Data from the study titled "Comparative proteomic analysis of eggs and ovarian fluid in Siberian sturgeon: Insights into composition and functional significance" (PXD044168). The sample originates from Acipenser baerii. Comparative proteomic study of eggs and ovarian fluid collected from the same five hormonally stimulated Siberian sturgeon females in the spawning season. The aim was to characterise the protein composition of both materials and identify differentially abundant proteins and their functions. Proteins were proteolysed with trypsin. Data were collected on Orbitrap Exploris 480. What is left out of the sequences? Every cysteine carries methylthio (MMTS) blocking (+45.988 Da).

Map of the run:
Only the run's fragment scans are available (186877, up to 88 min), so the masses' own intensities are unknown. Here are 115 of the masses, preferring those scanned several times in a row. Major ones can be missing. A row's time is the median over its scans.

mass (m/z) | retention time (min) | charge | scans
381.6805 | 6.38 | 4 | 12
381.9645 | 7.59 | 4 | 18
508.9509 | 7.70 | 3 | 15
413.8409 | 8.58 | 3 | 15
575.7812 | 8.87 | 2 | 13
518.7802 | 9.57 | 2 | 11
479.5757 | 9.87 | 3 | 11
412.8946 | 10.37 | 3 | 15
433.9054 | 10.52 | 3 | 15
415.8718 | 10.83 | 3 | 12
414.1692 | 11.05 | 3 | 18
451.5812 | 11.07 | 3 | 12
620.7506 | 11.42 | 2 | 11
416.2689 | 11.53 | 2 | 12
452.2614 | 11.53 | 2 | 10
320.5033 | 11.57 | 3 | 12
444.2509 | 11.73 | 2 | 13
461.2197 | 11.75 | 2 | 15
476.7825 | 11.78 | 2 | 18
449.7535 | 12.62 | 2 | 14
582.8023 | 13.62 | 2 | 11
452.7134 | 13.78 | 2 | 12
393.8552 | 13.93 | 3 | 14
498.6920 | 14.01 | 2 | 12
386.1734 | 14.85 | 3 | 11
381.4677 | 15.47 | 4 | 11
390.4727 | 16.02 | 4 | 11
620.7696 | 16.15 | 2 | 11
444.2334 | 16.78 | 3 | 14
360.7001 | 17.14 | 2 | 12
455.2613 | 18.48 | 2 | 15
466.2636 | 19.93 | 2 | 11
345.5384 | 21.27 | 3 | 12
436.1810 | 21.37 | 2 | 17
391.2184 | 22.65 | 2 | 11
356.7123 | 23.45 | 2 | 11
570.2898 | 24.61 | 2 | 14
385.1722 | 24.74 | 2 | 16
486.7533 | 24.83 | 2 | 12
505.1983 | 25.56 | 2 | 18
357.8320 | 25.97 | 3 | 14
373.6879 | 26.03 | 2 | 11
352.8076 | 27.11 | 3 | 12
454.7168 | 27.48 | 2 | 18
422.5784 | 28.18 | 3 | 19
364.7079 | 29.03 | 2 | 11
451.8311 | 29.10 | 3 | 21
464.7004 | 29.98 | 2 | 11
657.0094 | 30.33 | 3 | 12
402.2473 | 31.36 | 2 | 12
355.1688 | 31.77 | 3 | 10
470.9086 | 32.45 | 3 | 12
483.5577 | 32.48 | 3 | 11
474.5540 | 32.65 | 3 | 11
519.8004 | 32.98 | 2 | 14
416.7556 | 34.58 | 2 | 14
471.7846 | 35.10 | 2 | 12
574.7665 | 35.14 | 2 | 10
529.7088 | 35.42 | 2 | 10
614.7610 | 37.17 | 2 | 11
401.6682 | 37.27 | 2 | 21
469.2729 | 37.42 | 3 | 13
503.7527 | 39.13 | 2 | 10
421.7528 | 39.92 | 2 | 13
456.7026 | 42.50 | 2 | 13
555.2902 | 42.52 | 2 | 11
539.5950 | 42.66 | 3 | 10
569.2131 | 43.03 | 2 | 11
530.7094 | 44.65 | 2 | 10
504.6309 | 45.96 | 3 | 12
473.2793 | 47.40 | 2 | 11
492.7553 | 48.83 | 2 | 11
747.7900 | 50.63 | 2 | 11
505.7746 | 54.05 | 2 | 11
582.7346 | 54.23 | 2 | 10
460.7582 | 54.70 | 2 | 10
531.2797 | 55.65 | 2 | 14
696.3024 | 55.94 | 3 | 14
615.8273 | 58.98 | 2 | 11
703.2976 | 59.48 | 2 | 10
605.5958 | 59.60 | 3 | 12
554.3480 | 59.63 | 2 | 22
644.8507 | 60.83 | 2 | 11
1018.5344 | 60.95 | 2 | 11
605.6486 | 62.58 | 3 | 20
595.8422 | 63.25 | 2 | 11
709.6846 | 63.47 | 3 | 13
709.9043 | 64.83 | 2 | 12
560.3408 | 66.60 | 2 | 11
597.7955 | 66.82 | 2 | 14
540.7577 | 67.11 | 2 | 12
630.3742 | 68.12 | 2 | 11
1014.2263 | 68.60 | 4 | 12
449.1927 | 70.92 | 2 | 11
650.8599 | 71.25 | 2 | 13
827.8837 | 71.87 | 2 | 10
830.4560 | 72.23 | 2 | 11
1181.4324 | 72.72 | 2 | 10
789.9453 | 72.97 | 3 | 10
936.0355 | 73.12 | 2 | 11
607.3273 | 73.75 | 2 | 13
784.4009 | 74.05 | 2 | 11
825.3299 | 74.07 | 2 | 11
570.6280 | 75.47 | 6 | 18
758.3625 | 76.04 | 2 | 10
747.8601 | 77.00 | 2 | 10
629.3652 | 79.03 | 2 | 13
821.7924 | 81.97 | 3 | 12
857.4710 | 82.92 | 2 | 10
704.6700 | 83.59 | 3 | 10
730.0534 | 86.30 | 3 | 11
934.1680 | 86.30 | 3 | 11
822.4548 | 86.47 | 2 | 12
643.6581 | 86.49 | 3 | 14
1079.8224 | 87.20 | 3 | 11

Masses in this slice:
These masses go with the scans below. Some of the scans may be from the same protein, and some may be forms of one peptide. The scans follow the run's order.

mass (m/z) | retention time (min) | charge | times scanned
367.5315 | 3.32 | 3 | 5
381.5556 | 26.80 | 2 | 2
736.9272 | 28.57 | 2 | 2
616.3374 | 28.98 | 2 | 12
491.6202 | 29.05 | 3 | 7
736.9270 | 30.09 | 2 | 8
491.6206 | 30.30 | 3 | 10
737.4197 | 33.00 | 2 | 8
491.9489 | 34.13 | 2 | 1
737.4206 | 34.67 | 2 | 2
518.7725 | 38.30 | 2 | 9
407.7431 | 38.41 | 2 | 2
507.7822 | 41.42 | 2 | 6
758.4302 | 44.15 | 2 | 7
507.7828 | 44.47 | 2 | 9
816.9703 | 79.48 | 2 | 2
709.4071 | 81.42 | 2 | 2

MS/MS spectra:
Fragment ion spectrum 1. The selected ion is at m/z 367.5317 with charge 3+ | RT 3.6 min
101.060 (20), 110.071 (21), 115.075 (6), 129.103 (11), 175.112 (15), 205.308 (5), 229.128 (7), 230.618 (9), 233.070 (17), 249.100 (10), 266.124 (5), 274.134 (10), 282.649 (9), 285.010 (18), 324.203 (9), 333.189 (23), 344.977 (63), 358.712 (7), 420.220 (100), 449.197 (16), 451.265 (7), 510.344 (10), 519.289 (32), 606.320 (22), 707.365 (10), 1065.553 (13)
Candidates:
#1 KQHTSVSSAR - 99%
Labelled peaks:
420.220  y4
519.289  y5
333.189  y3
606.320  y6
110.071  immonium H
707.365  y7
282.649  b5-H2O^2
229.128  y2-NH3
266.124  internal QH

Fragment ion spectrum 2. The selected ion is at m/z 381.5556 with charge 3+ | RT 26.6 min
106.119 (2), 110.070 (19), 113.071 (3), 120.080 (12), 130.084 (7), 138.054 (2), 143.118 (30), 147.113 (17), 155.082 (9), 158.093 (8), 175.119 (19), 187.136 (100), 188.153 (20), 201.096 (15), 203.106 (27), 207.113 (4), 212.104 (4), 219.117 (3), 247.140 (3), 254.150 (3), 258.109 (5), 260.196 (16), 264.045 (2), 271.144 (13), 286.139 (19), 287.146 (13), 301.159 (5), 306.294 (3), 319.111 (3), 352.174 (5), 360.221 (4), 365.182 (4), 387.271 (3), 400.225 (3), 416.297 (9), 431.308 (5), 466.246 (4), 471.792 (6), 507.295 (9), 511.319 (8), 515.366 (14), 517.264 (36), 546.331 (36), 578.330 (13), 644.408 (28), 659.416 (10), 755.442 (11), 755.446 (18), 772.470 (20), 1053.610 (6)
Candidates:
#1 AEGLQEVLRK - 99%
Labelled peaks:
644.408  y5
772.470  y6
147.113  y1
515.366  y4
755.442  y6-NH3
416.297  y3
130.084  y1-NH3
471.792  y8^2
1053.610  y9-H2O
258.109  b3

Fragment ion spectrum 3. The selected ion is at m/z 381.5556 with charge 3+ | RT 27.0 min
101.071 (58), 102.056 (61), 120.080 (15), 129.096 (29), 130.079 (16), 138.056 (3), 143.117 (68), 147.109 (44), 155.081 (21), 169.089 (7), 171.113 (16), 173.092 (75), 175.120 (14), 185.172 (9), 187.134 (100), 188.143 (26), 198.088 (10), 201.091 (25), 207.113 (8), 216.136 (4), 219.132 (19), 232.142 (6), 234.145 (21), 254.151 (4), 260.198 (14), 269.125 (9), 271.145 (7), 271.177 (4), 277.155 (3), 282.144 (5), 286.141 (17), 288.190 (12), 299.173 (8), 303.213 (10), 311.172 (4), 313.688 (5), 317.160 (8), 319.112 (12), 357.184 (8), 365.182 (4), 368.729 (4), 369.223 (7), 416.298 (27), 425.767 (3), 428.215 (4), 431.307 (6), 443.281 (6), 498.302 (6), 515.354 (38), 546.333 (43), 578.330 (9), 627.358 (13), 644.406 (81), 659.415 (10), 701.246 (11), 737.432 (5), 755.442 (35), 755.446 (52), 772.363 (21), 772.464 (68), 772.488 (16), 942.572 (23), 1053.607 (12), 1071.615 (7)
The same precursor as scan 2 and at about the same time. Recurring here: scan 2's y3, y5 and y6.
Candidates:
#1 AEGLQEVLRK - 99%
Labelled peaks:
644.406  y5
173.092  a2
772.464  y6
102.056  immonium E
101.071  immonium Q
755.442  y6-NH3
416.298  y3
942.572  y8
1053.607  y9-H2O
303.213  y2
299.173  internal GLQ
1071.615  y9
443.281  y7^2
498.302  internal EVLR
428.215  internal EGLQ

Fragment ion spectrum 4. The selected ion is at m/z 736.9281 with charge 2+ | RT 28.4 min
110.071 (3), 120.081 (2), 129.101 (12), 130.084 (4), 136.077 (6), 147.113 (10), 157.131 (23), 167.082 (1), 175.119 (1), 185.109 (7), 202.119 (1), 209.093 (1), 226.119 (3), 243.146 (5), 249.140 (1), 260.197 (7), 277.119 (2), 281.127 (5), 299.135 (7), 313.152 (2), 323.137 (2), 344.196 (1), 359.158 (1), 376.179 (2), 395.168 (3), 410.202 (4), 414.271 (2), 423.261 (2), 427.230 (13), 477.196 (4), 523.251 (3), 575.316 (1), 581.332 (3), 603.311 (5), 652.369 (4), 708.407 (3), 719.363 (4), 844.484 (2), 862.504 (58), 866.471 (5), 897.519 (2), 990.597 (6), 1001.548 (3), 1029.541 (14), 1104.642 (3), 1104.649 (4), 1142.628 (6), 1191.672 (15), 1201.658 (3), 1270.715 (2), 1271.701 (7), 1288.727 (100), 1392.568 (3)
Candidates:
#1 AIPSNKPLASAYIK - 99%
Labelled peaks:
1288.727  y12
862.504  y8
157.131  a2
1191.672  y11
427.230  internal PSNK
129.101  y1-H2O
147.113  y1
1271.701  y12-NH3
260.197  y2
299.135  internal PSN
990.597  y9
136.077  immonium Y
243.146  internal NK
281.127  internal PSN-H2O
603.311  internal PLASAY
652.369  y6
130.084  y1-NH3
1104.642  y10
708.407  b7
581.332  y5
423.261  y3
844.484  y8-H2O
1270.715  y12-H2O

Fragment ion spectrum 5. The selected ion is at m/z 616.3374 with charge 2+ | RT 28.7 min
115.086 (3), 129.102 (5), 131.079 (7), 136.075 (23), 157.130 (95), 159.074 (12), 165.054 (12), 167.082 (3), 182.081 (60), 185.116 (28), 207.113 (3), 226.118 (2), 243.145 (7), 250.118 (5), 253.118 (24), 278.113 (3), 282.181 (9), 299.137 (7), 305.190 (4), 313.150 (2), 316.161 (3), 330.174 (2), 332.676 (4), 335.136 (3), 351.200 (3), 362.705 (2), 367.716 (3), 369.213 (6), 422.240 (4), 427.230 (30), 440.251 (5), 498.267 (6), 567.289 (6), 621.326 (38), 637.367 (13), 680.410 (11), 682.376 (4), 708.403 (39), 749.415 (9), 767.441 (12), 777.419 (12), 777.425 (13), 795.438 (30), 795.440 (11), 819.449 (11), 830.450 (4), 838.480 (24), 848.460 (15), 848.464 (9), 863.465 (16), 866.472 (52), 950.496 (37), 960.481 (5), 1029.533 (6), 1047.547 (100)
Against scan 4, the neutral mass is about 241.18 Da lighter. The peaks in common include scan 4's b7. Shifted by that mass: that scan's y3 to 182.081 (y1 here), y8 to 621.326 (y6 here), y9 to 749.415 (y7 here), y10 to 863.465 (y8 here), y11 to 950.496 (y9 here).
Candidates:
#1 AIPSNKPLASAY - 99%
Labelled peaks:
1047.547  y10
182.081  y1
708.403  b7
621.326  y6
950.496  y9
427.230  internal PSNK
253.118  y2
136.075  immonium Y
863.465  y8
637.367  internal PSNKPL
680.410  a7
749.415  y7
282.181  b3
299.137  internal PSN
243.145  internal NK
369.213  b4
1029.533  y10-H2O
440.251  internal PLASA
351.200  b4-H2O

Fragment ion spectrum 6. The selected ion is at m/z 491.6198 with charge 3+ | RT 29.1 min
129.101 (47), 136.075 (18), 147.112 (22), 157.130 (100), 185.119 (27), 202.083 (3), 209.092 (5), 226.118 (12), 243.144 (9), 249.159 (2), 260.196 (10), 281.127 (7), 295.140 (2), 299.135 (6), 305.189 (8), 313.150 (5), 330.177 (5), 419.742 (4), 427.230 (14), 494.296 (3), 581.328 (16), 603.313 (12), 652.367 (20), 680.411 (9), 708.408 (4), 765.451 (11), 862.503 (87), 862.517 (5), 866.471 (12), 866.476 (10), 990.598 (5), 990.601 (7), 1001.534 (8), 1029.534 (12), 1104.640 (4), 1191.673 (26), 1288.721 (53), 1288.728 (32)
The same neutral mass as scan 4, in a different charge state. Shared peaks include scan 4's y2, y5, y6, y8, y9, y10, y11 and y12.
Candidates:
#1 AIPSNKPLASAYIK - 99%
Labelled peaks:
862.503  y8
129.101  y1-H2O
1288.728  y12
1191.673  y11
147.112  y1
652.367  y6
136.075  immonium Y
581.328  y5
427.230  internal PSNK
603.313  internal PLASAY
765.451  y7
260.196  y2
243.144  internal NK
680.411  a7
281.127  internal PSN-H2O
299.135  internal PSN
330.177  internal SNK
990.598  y9
1104.640  y10
708.408  b7
494.296  y4
202.083  internal SN

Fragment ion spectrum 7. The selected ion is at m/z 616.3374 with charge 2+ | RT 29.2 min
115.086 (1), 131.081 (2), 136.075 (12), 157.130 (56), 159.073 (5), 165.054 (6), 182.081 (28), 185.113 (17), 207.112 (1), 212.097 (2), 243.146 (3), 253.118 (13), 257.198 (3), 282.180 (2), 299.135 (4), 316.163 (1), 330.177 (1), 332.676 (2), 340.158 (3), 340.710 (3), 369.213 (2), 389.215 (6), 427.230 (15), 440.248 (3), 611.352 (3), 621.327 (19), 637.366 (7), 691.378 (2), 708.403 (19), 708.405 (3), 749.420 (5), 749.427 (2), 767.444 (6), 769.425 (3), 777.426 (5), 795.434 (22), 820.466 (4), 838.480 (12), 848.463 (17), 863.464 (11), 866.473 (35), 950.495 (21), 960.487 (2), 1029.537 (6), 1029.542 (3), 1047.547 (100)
Same precursor as scan 5. Recurring here: that scan's b7, y1, y2, y6, y7, y8, y9 and y10.
Candidates:
#1 AIPSNKPLASAY - 99%
Labelled peaks:
1047.547  y10
182.081  y1
950.495  y9
621.327  y6
708.403  b7
427.230  internal PSNK
253.118  y2
136.075  immonium Y
863.464  y8
637.366  internal PSNKPL
1029.537  y10-H2O
749.420  y7
299.135  internal PSN
611.352  b6
243.146  internal NK
440.248  internal PLASA
282.180  b3
691.378  b7-NH3
369.213  b4
330.177  internal SNK

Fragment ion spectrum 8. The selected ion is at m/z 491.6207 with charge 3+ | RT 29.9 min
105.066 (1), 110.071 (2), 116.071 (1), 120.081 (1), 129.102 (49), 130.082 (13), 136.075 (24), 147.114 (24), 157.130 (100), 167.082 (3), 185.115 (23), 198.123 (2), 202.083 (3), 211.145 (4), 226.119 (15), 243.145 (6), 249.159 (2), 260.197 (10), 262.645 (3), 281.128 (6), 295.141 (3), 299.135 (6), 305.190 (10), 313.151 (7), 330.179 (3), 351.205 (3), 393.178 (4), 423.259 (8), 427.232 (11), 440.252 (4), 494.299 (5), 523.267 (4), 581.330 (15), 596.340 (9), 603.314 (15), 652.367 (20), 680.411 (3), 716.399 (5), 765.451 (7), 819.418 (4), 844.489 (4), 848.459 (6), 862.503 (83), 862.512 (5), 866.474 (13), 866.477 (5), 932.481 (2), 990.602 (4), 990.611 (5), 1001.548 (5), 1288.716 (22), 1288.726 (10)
The same neutral mass as scan 4, in a different charge state. The peaks in common include scan 4's y1, y2, y3, y5, y6, y8, y9 and y12.
Candidates:
#1 AIPSNKPLASAYIK - 99%
Labelled peaks:
862.503  y8
129.102  y1-H2O
136.075  immonium Y
147.114  y1
652.367  y6
603.314  internal PLASAY
581.330  y5
427.232  internal PSNK
260.197  y2
1288.726  y12
596.340  y11^2
423.259  y3
765.451  y7
299.135  internal PSN
494.299  y4
440.252  internal PLASA
990.602  y9
844.489  y8-H2O
393.178  internal ASAY
330.179  internal SNK
351.205  b4-H2O

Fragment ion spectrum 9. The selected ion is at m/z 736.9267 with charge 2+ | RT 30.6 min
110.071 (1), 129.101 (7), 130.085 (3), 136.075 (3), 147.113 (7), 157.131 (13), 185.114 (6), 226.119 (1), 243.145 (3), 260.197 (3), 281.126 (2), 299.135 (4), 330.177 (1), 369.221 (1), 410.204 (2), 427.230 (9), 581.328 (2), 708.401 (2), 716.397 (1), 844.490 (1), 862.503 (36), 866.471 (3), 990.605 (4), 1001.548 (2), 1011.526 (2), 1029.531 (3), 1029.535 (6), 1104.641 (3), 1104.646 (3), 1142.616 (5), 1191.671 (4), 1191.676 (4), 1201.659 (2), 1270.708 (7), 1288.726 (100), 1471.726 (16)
Same neutral mass as scan 6, at another charge, but 2 min later. Shared peaks include that scan's y1, y2, y5, y8, y9, y10, y11 and y12.
Candidates:
#1 AIPSNKPLASAYIK - 99%
Labelled peaks:
1288.726  y12
862.503  y8
157.131  a2
427.230  internal PSNK
1270.708  y12-H2O
129.101  y1-H2O
147.113  y1
990.605  y9
299.135  internal PSN
1191.671  y11
260.197  y2
1104.641  y10
243.145  internal NK
130.085  y1-NH3
136.075  immonium Y
281.126  internal PSN-H2O
581.328  y5
708.401  b7
844.490  y8-H2O
330.177  internal SNK

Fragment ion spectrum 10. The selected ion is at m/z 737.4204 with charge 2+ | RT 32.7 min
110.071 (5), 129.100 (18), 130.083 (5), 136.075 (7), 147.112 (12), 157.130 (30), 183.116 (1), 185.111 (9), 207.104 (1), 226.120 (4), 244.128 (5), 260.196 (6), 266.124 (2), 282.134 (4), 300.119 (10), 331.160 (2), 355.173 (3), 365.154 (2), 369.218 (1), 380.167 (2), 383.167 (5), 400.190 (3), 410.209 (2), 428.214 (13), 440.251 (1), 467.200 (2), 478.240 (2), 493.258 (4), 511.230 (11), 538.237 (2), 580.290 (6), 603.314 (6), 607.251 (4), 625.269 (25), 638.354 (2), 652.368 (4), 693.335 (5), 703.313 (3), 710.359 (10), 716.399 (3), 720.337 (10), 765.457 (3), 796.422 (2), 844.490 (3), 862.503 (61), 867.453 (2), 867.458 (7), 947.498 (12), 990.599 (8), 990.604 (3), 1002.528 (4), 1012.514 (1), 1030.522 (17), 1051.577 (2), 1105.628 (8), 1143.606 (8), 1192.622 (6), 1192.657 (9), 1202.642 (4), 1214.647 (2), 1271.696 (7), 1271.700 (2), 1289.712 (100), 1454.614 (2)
Relative to scan 4, the neutral mass is about 0.98 Da heavier. The peaks in common include that scan's y1, y2, y6, y8 and y9. Moved by the same mass: that scan's y10 to 1105.628, y11 to 1192.657, y12 to 1289.712.
Candidates:
#1 AIPSN[+0.9840]KPLASAYIK - 99%
Labelled peaks:
1289.712  y12
862.503  y8
428.214  internal PSN[+0.9840]K
147.112  y1
300.119  internal PSN[+0.9840]
1192.657  y11
990.599  y9
1105.628  y10
136.075  immonium Y
603.314  internal PLASAY
260.196  y2
244.128  internal N[+0.9840]K
652.368  y6
765.457  y7
844.490  y8-H2O
331.160  internal SN[+0.9840]K
1271.700  y12-H2O
1051.577  b11
1214.647  b12
638.354  internal PSN[+0.9840]KPL
369.218  b4
440.251  internal PLASA

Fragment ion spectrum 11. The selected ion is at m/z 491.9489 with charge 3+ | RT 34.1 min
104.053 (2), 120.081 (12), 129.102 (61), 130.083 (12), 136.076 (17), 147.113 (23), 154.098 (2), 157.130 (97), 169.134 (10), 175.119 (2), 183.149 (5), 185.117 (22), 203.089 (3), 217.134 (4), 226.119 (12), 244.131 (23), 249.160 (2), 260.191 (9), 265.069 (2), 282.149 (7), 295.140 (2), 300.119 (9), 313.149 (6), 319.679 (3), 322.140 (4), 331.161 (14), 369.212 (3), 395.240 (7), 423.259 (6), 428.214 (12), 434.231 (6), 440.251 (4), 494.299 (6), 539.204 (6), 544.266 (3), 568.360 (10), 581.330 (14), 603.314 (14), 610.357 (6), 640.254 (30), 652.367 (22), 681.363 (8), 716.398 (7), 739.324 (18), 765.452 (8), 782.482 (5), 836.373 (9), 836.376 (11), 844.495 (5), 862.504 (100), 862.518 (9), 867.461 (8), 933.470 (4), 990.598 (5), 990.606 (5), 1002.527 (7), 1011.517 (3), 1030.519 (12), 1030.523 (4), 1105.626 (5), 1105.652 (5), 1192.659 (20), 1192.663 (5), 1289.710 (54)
The same neutral mass as scan 10, at another charge. Shared peaks include that scan's y1, y6, y7, y8, y9, y10, y11 and y12.
Candidates:
#1 AIPSN[+0.9840]KPLASAYIK - 99%
Labelled peaks:
862.504  y8
129.102  y1-H2O
1289.710  y12
147.113  y1
652.367  y6
1192.659  y11
136.076  immonium Y
603.314  internal PLASAY
331.161  internal SN[+0.9840]K
581.330  y5
428.214  internal PSN[+0.9840]K
300.119  internal PSN[+0.9840]
765.452  y7
423.259  y3
313.149  internal SN[+0.9840]K-H2O
494.299  y4
1105.626  y10
990.598  y9
844.495  y8-H2O
322.140  internal SAY
440.251  internal PLASA
369.212  b4

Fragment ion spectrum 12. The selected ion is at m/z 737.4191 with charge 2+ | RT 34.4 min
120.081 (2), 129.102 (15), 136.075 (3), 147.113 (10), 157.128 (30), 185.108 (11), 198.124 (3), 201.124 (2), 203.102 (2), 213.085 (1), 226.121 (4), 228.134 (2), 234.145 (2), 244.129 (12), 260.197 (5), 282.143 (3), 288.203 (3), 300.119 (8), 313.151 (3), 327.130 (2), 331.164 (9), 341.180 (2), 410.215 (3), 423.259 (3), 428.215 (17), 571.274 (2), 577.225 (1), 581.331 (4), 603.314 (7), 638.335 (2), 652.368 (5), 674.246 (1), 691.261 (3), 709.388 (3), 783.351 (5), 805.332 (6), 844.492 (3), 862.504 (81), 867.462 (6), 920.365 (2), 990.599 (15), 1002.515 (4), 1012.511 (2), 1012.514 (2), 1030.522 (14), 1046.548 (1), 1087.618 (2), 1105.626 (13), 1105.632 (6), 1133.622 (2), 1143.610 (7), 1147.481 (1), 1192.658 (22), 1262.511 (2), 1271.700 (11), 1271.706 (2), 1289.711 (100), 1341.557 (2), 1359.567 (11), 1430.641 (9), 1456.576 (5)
Same neutral mass as scan 11, in a different charge state and at about the same time. The peaks in common include scan 11's y3, y5, y6, y8, y9, y10, y11 and y12.
Candidates:
#1 AIPSN[+0.9840]KPLASAYIK - 99%
Labelled peaks:
1289.711  y12
862.504  y8
1192.658  y11
428.215  internal PSN[+0.9840]K
129.102  y1-H2O
990.599  y9
1105.626  y10
244.129  internal N[+0.9840]K
1271.700  y12-H2O
147.113  y1
331.164  internal SN[+0.9840]K
300.119  internal PSN[+0.9840]
603.314  internal PLASAY
260.197  y2
652.368  y6
581.331  y5
136.075  immonium Y
313.151  internal SN[+0.9840]K-H2O
423.259  y3
844.492  y8-H2O
709.388  b7
341.180  internal N[+0.9840]KP
1087.618  y10-H2O

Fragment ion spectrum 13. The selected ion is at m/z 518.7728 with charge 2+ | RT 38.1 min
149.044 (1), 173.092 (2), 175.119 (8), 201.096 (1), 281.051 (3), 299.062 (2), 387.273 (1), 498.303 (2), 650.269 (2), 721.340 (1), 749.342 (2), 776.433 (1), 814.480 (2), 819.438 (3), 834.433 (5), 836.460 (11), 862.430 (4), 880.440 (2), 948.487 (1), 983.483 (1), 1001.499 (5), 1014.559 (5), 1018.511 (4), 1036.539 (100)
Candidates:
#1 AEGLQEVLR with a sodium ion in place of a proton (+21.982 Da) (unlocalised) - 90%
Labelled peaks:
1036.539  prec
836.460  y7
175.119  y1
834.433  a8
862.430  b8
819.438  y7-NH3
749.342  b7
650.269  b6
173.092  a2
387.273  y3
948.487  y8-NH3

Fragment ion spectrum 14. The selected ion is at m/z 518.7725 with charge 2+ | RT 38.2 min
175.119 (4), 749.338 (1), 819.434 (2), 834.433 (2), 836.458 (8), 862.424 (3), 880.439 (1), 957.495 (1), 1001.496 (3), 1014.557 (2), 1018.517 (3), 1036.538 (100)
Candidates:
#1 AEGLQEVLR plus a sodium ion in place of a proton (+21.982 Da), site not determined - 40%
#2 something else - 60%
Labelled peaks:
1036.538  prec
836.458  y7
175.119  y1
862.424  b8
834.433  a8
819.434  y7-NH3
749.338  b7

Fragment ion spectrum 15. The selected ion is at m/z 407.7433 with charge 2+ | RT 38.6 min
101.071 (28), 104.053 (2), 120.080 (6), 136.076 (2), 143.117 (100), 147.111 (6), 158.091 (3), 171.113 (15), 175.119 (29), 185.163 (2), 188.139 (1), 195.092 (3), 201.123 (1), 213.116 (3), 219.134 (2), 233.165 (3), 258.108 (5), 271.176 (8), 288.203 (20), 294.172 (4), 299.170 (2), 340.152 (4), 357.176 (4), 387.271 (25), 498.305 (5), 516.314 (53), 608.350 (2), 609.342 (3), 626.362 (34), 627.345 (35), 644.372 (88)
Candidates:
#1 GLQEVLR - 99%
Labelled peaks:
143.117  a2
644.372  y5
516.314  y4
627.345  y5-NH3
626.362  y5-H2O
175.119  y1
101.071  immonium Q
387.271  y3
288.203  y2
171.113  b2
271.176  a3
258.108  internal QE
498.305  y4-H2O
357.176  internal QEV
158.091  y1-NH3
299.170  b3

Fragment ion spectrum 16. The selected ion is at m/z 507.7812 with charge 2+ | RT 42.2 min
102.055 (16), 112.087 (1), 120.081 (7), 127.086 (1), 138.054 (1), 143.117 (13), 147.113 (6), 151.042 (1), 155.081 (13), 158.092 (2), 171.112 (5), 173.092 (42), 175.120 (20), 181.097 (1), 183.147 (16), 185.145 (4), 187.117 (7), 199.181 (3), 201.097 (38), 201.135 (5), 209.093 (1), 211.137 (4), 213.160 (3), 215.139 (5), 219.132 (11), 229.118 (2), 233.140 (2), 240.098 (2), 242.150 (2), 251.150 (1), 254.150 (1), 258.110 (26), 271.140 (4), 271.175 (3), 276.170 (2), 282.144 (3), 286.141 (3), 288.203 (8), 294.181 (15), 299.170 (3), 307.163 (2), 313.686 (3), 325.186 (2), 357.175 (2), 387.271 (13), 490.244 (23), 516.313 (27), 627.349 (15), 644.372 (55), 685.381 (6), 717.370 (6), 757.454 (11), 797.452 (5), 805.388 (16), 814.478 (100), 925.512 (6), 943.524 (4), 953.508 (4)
Relative to scan 13, this peptide measures about 21.98 Da lighter. The peaks in common include scan 13's y1 and y3. Moved by the same mass: scan 13's y7 to 814.478.
Candidates:
#1 AEGLQEVLR - 99%
Labelled peaks:
814.478  y7
644.372  y5
173.092  a2
516.313  y4
258.110  b3
175.120  y1
102.055  immonium E
627.349  y5-NH3
387.271  y3
143.117  internal GL-CO
757.454  y6
288.203  y2
925.512  y8-H2O
797.452  y7-NH3
171.112  internal GL
943.524  y8
299.170  internal GLQ
313.686  y5-H2O^2
213.160  internal VL
271.175  y2-NH3
158.092  y1-NH3
357.175  internal QEV
242.150  internal LQ
229.118  internal EV
240.098  b3-H2O
112.087  immonium R-NH3

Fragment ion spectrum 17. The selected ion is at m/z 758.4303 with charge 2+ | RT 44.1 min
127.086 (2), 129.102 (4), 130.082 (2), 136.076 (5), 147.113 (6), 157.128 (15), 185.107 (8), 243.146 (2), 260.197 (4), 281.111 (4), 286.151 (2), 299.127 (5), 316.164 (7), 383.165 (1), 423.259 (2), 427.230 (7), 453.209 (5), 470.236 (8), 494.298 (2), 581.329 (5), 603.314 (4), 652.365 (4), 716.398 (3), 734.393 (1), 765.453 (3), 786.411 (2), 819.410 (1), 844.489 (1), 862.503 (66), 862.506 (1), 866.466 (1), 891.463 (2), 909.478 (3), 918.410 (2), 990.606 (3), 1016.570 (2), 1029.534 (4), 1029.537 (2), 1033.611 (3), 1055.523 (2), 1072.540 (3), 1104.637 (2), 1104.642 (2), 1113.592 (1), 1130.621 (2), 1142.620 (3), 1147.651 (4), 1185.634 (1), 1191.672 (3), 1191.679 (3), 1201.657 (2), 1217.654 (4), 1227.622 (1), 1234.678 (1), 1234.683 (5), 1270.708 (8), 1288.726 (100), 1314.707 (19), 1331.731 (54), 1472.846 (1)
Compared with scan 4, this peptide measures about 43.00 Da heavier. Recurring here: that scan's y1, y2, y3, y5, y6 and y8. Shifted by that mass: scan 4's y9 to 1033.611, y10 to 1147.651, y11 to 1234.678, y12 to 1331.731.
Candidates:
#1 AIPSNK[+43.0058]PLASAYIK - 90%
Labelled peaks:
862.503  y8
1331.731  y12
1314.707  y12-NH3
470.236  internal PSNK[+43.0058]
147.113  y1
581.329  y5
136.076  immonium Y
129.102  y1-H2O
652.365  y6
1147.651  y10
260.197  y2
1217.654  y11-NH3
603.314  internal PLASAY
1033.611  y9
765.453  y7
1130.621  y10-NH3
423.259  y3
1016.570  y9-NH3
494.298  y4
286.151  internal NK[+43.0058]
1234.678  y11
844.489  y8-H2O

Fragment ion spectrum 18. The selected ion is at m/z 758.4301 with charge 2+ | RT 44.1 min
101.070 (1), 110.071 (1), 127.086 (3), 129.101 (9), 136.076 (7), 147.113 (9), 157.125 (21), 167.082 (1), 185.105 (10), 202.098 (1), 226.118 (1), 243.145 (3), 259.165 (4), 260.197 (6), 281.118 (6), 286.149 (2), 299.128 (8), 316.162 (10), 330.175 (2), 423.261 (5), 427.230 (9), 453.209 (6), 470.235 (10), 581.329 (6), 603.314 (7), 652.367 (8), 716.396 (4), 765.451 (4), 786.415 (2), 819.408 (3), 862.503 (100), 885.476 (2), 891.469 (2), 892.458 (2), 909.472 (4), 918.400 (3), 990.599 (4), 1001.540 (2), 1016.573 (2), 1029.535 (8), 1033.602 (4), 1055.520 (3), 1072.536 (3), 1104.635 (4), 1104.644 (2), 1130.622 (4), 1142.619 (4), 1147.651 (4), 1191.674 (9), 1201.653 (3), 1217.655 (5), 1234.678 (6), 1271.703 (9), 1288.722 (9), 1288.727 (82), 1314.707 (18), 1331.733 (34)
Same precursor as scan 17 and at about the same time. Recurring here: that scan's y5, y6, y7, y8, y9, y10, y11 and y12.
Candidates:
#1 AIPSNK[+43.0058]PLASAYIK - 90%
Labelled peaks:
862.503  y8
1331.733  y12
1314.707  y12-NH3
470.235  internal PSNK[+43.0058]
147.113  y1
129.101  y1-H2O
652.367  y6
603.314  internal PLASAY
136.076  immonium Y
581.329  y5
260.197  y2
1234.678  y11
1217.655  y11-NH3
423.261  y3
1147.651  y10
1130.622  y10-NH3
765.451  y7
1033.602  y9
1016.573  y9-NH3
286.149  internal NK[+43.0058]

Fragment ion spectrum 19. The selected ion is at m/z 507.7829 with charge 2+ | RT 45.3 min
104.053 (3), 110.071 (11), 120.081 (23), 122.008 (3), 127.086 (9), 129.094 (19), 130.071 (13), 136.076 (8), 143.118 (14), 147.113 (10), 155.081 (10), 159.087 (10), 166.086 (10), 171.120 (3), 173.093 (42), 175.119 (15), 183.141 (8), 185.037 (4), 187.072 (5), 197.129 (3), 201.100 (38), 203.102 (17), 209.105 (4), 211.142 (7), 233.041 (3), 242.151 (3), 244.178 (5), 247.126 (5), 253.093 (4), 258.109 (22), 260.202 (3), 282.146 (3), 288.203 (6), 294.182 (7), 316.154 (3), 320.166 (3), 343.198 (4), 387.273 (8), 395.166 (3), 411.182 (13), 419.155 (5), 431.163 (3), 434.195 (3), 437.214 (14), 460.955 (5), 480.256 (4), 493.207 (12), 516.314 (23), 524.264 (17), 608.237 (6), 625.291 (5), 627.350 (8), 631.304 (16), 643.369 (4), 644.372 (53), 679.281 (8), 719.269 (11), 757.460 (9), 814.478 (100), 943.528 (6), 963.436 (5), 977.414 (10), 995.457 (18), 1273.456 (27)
Same precursor as scan 16, but 3 min later. The peaks in common include scan 16's y1, y2, y3, y4, y5, y6, y7 and y8.
Candidates:
#1 AEGLQEVLR - 99%
Labelled peaks:
814.478  y7
644.372  y5
173.093  a2
516.314  y4
258.109  b3
175.119  y1
757.460  y6
387.273  y3
627.350  y5-NH3
288.203  y2
943.528  y8

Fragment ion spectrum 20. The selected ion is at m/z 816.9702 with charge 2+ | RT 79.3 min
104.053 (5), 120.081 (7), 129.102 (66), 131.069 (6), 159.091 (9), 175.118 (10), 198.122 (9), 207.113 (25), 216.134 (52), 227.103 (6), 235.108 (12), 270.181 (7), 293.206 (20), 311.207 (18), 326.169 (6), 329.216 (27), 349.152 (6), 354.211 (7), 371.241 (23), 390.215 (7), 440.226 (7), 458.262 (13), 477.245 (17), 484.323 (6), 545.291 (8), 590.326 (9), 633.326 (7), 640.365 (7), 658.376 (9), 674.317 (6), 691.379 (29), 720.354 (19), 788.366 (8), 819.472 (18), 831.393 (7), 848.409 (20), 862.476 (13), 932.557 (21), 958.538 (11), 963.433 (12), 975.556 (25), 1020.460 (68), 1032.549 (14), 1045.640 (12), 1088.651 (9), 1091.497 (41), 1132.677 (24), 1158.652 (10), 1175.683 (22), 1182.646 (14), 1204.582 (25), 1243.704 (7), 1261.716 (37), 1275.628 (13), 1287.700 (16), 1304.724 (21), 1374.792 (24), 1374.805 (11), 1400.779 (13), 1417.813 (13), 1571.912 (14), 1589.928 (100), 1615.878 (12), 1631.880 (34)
Candidates:
#1 SKIESILK[+43.0058]TLSGWK - 85%
#2 something else - 15%
Labelled peaks:
129.102  y1-H2O
216.134  b2
691.379  y6
329.216  b3
975.556  y8
1175.683  y10
1304.724  y11
311.207  b3-H2O
477.245  y4
1287.700  y11-NH3
1400.779  y12-NH3
862.476  y7
1417.813  y12
458.262  b4
958.538  y8-NH3
1158.652  y10-NH3
590.326  y5
198.122  b2-H2O
1088.651  y9
658.376  b6
159.091  immonium W
545.291  b5
640.365  b6-H2O
390.215  y3
1243.704  b11

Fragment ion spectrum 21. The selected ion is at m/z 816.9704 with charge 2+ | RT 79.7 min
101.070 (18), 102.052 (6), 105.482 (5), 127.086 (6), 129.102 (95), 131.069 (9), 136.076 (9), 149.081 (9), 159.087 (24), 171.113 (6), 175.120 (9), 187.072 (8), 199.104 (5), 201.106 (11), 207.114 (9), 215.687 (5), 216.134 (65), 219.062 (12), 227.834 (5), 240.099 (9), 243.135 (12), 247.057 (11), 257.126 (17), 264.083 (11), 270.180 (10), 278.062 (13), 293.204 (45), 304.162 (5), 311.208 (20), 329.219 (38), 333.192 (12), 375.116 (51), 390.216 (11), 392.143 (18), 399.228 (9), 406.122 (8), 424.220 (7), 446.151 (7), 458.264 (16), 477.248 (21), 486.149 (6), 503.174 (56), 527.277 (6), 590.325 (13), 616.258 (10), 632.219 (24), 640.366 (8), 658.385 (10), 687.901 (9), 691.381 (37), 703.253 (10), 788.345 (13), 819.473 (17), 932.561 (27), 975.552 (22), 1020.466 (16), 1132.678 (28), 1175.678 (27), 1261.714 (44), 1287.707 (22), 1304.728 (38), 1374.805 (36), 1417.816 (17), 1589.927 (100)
The same precursor as scan 20 and at about the same time. The peaks in common include that scan's y3, y4, y5, y6, y8, y10, y11 and y12.
Candidates:
#1 SKIESILK[+43.0058]TLSGWK - 55%
#2 something else - 45%
Labelled peaks:
129.102  y1-H2O
216.134  b2
329.219  b3
1304.728  y11
691.381  y6
1175.678  y10
975.552  y8
1287.707  y11-NH3
477.248  y4
311.208  b3-H2O
1417.816  y12
458.264  b4
590.325  y5
333.192  y2
390.216  y3
658.385  b6
640.366  b6-H2O
527.277  b5-H2O
199.104  b2-NH3

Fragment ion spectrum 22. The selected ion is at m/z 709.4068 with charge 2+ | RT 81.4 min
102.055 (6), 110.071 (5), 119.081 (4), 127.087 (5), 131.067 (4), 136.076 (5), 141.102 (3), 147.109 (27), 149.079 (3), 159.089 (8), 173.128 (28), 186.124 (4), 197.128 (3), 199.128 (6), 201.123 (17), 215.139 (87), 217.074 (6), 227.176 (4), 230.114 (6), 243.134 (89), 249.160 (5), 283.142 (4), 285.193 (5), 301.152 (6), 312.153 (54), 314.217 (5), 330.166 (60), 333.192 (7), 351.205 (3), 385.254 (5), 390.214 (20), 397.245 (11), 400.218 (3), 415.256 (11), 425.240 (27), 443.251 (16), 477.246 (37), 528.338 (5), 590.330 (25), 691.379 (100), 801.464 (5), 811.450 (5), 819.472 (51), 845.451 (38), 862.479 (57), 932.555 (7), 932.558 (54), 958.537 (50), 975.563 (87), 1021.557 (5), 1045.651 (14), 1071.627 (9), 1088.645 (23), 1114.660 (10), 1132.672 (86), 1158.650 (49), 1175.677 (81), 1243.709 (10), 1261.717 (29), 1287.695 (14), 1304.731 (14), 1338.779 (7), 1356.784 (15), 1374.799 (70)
Against scan 20, this peptide measures about 215.13 Da lighter. Recurring here: scan 20's y4, y5, y6, y7, y8, y9, y10 and y11. Shifted by that mass: scan 20's b4 to 243.134 (b2 here), b5 to 330.166 (b3 here), b6 to 443.251 (b4 here).
Candidates:
#1 IESILK[+43.0058]TLSGWK - 90%
Labelled peaks:
691.379  y6
243.134  b2
975.563  y8
215.139  a2
1175.677  y10
330.166  b3
862.479  y7
312.153  b3-H2O
958.537  y8-NH3
1158.650  y10-NH3
845.451  y7-NH3
477.246  y4
173.128  internal SI-CO
425.240  b4-H2O
590.330  y5
1088.645  y9
390.214  y3
201.123  internal SI
443.251  b4
1304.731  y11
1287.695  y11-NH3
415.256  a4
1071.627  y9-NH3
159.089  immonium W
333.192  y2
102.055  immonium E
285.193  internal LK[+43.0058]
811.450  b7-NH3
227.176  internal IL

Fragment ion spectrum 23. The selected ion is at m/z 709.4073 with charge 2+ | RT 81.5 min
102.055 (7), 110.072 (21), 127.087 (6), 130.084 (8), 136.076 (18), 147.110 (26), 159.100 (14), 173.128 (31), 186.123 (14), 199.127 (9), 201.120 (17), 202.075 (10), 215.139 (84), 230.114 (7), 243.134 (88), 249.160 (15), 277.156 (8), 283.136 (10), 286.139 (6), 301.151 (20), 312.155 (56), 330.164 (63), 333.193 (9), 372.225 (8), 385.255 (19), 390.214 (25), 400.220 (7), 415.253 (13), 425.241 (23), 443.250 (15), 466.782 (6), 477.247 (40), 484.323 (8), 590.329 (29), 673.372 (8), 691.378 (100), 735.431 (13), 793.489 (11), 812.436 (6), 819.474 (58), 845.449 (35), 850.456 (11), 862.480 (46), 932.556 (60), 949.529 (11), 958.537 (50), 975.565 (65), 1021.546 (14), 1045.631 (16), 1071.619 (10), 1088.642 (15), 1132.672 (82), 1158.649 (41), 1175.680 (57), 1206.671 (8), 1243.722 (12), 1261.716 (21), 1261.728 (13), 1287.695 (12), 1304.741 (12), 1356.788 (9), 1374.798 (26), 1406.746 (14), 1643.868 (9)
The same precursor as scan 22 and at about the same time. The peaks in common include that scan's y3, y4, y5, y6, y7, y8, y9 and y10.
Candidates:
#1 IESILK[+43.0058]TLSGWK - 90%
Labelled peaks:
691.378  y6
243.134  b2
215.139  a2
975.565  y8
330.164  b3
1175.680  y10
312.155  b3-H2O
958.537  y8-NH3
862.480  y7
1158.649  y10-NH3
477.247  y4
845.449  y7-NH3
590.329  y5
390.214  y3
425.241  b4-H2O
443.250  b4
1088.642  y9
415.253  a4
1287.695  y11-NH3
1071.619  y9-NH3
333.193  y2
130.084  y1-NH3
673.372  y6-H2O
102.055  immonium E

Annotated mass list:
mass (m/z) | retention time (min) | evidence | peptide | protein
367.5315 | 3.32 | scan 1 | KQHTSVSSAR | Vitellogenin-like (A0AAD8G1Q3)
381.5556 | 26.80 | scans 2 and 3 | AEGLQEVLRK | Vitellogenin-like (A0AAD8G1Q3)
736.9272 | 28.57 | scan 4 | AIPSNKPLASAYIK | Vitellogenin-like (A0AAD8G1Q3)
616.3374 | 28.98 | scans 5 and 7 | AIPSNKPLASAY | Vitellogenin-like (A0AAD8G1Q3)
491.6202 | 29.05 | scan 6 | AIPSNKPLASAYIK | Vitellogenin-like (A0AAD8G1Q3)
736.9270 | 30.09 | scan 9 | AIPSNKPLASAYIK | Vitellogenin-like (A0AAD8G1Q3)
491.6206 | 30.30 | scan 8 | AIPSNKPLASAYIK | Vitellogenin-like (A0AAD8G1Q3)
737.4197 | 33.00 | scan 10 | AIPSN[+0.9840]KPLASAYIK | Vitellogenin-like (A0AAD8G1Q3)
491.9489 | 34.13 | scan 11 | AIPSN[+0.9840]KPLASAYIK | Vitellogenin-like (A0AAD8G1Q3)
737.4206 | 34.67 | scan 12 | AIPSN[+0.9840]KPLASAYIK | Vitellogenin-like (A0AAD8G1Q3)
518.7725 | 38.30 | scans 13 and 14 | AEGLQEVLR plus a sodium ion in place of a proton (+21.982 Da), site not determined | Vitellogenin-like (A0AAD8G1Q3)
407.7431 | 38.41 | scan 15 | GLQEVLR | Vitellogenin-like (A0AAD8G1Q3)
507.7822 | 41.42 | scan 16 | AEGLQEVLR | Vitellogenin-like (A0AAD8G1Q3)
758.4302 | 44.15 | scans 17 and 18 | AIPSNK[+43.0058]PLASAYIK | Vitellogenin-like (A0AAD8G1Q3)
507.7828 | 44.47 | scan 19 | AEGLQEVLR | Vitellogenin-like (A0AAD8G1Q3)
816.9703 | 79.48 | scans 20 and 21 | SKIESILK[+43.0058]TLSGWK | Vitellogenin-like (A0AAD8G1Q3)
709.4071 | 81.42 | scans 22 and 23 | IESILK[+43.0058]TLSGWK | Vitellogenin-like (A0AAD8G1Q3)

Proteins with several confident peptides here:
- Scans 1, 2, 3, 4, 5, 6, 7, 8, 9, 10, 11, 12, 13, 15, 16, 17, 18, 19, 20, 22 and 23: 8 peptides of Vitellogenin-like (AOXY_G13922, A0AAD8G1Q3, Acipenser oxyrinchus). These scans cover residues 684-730 of its 1749 residues. Scans 14 and 21 may belong here too.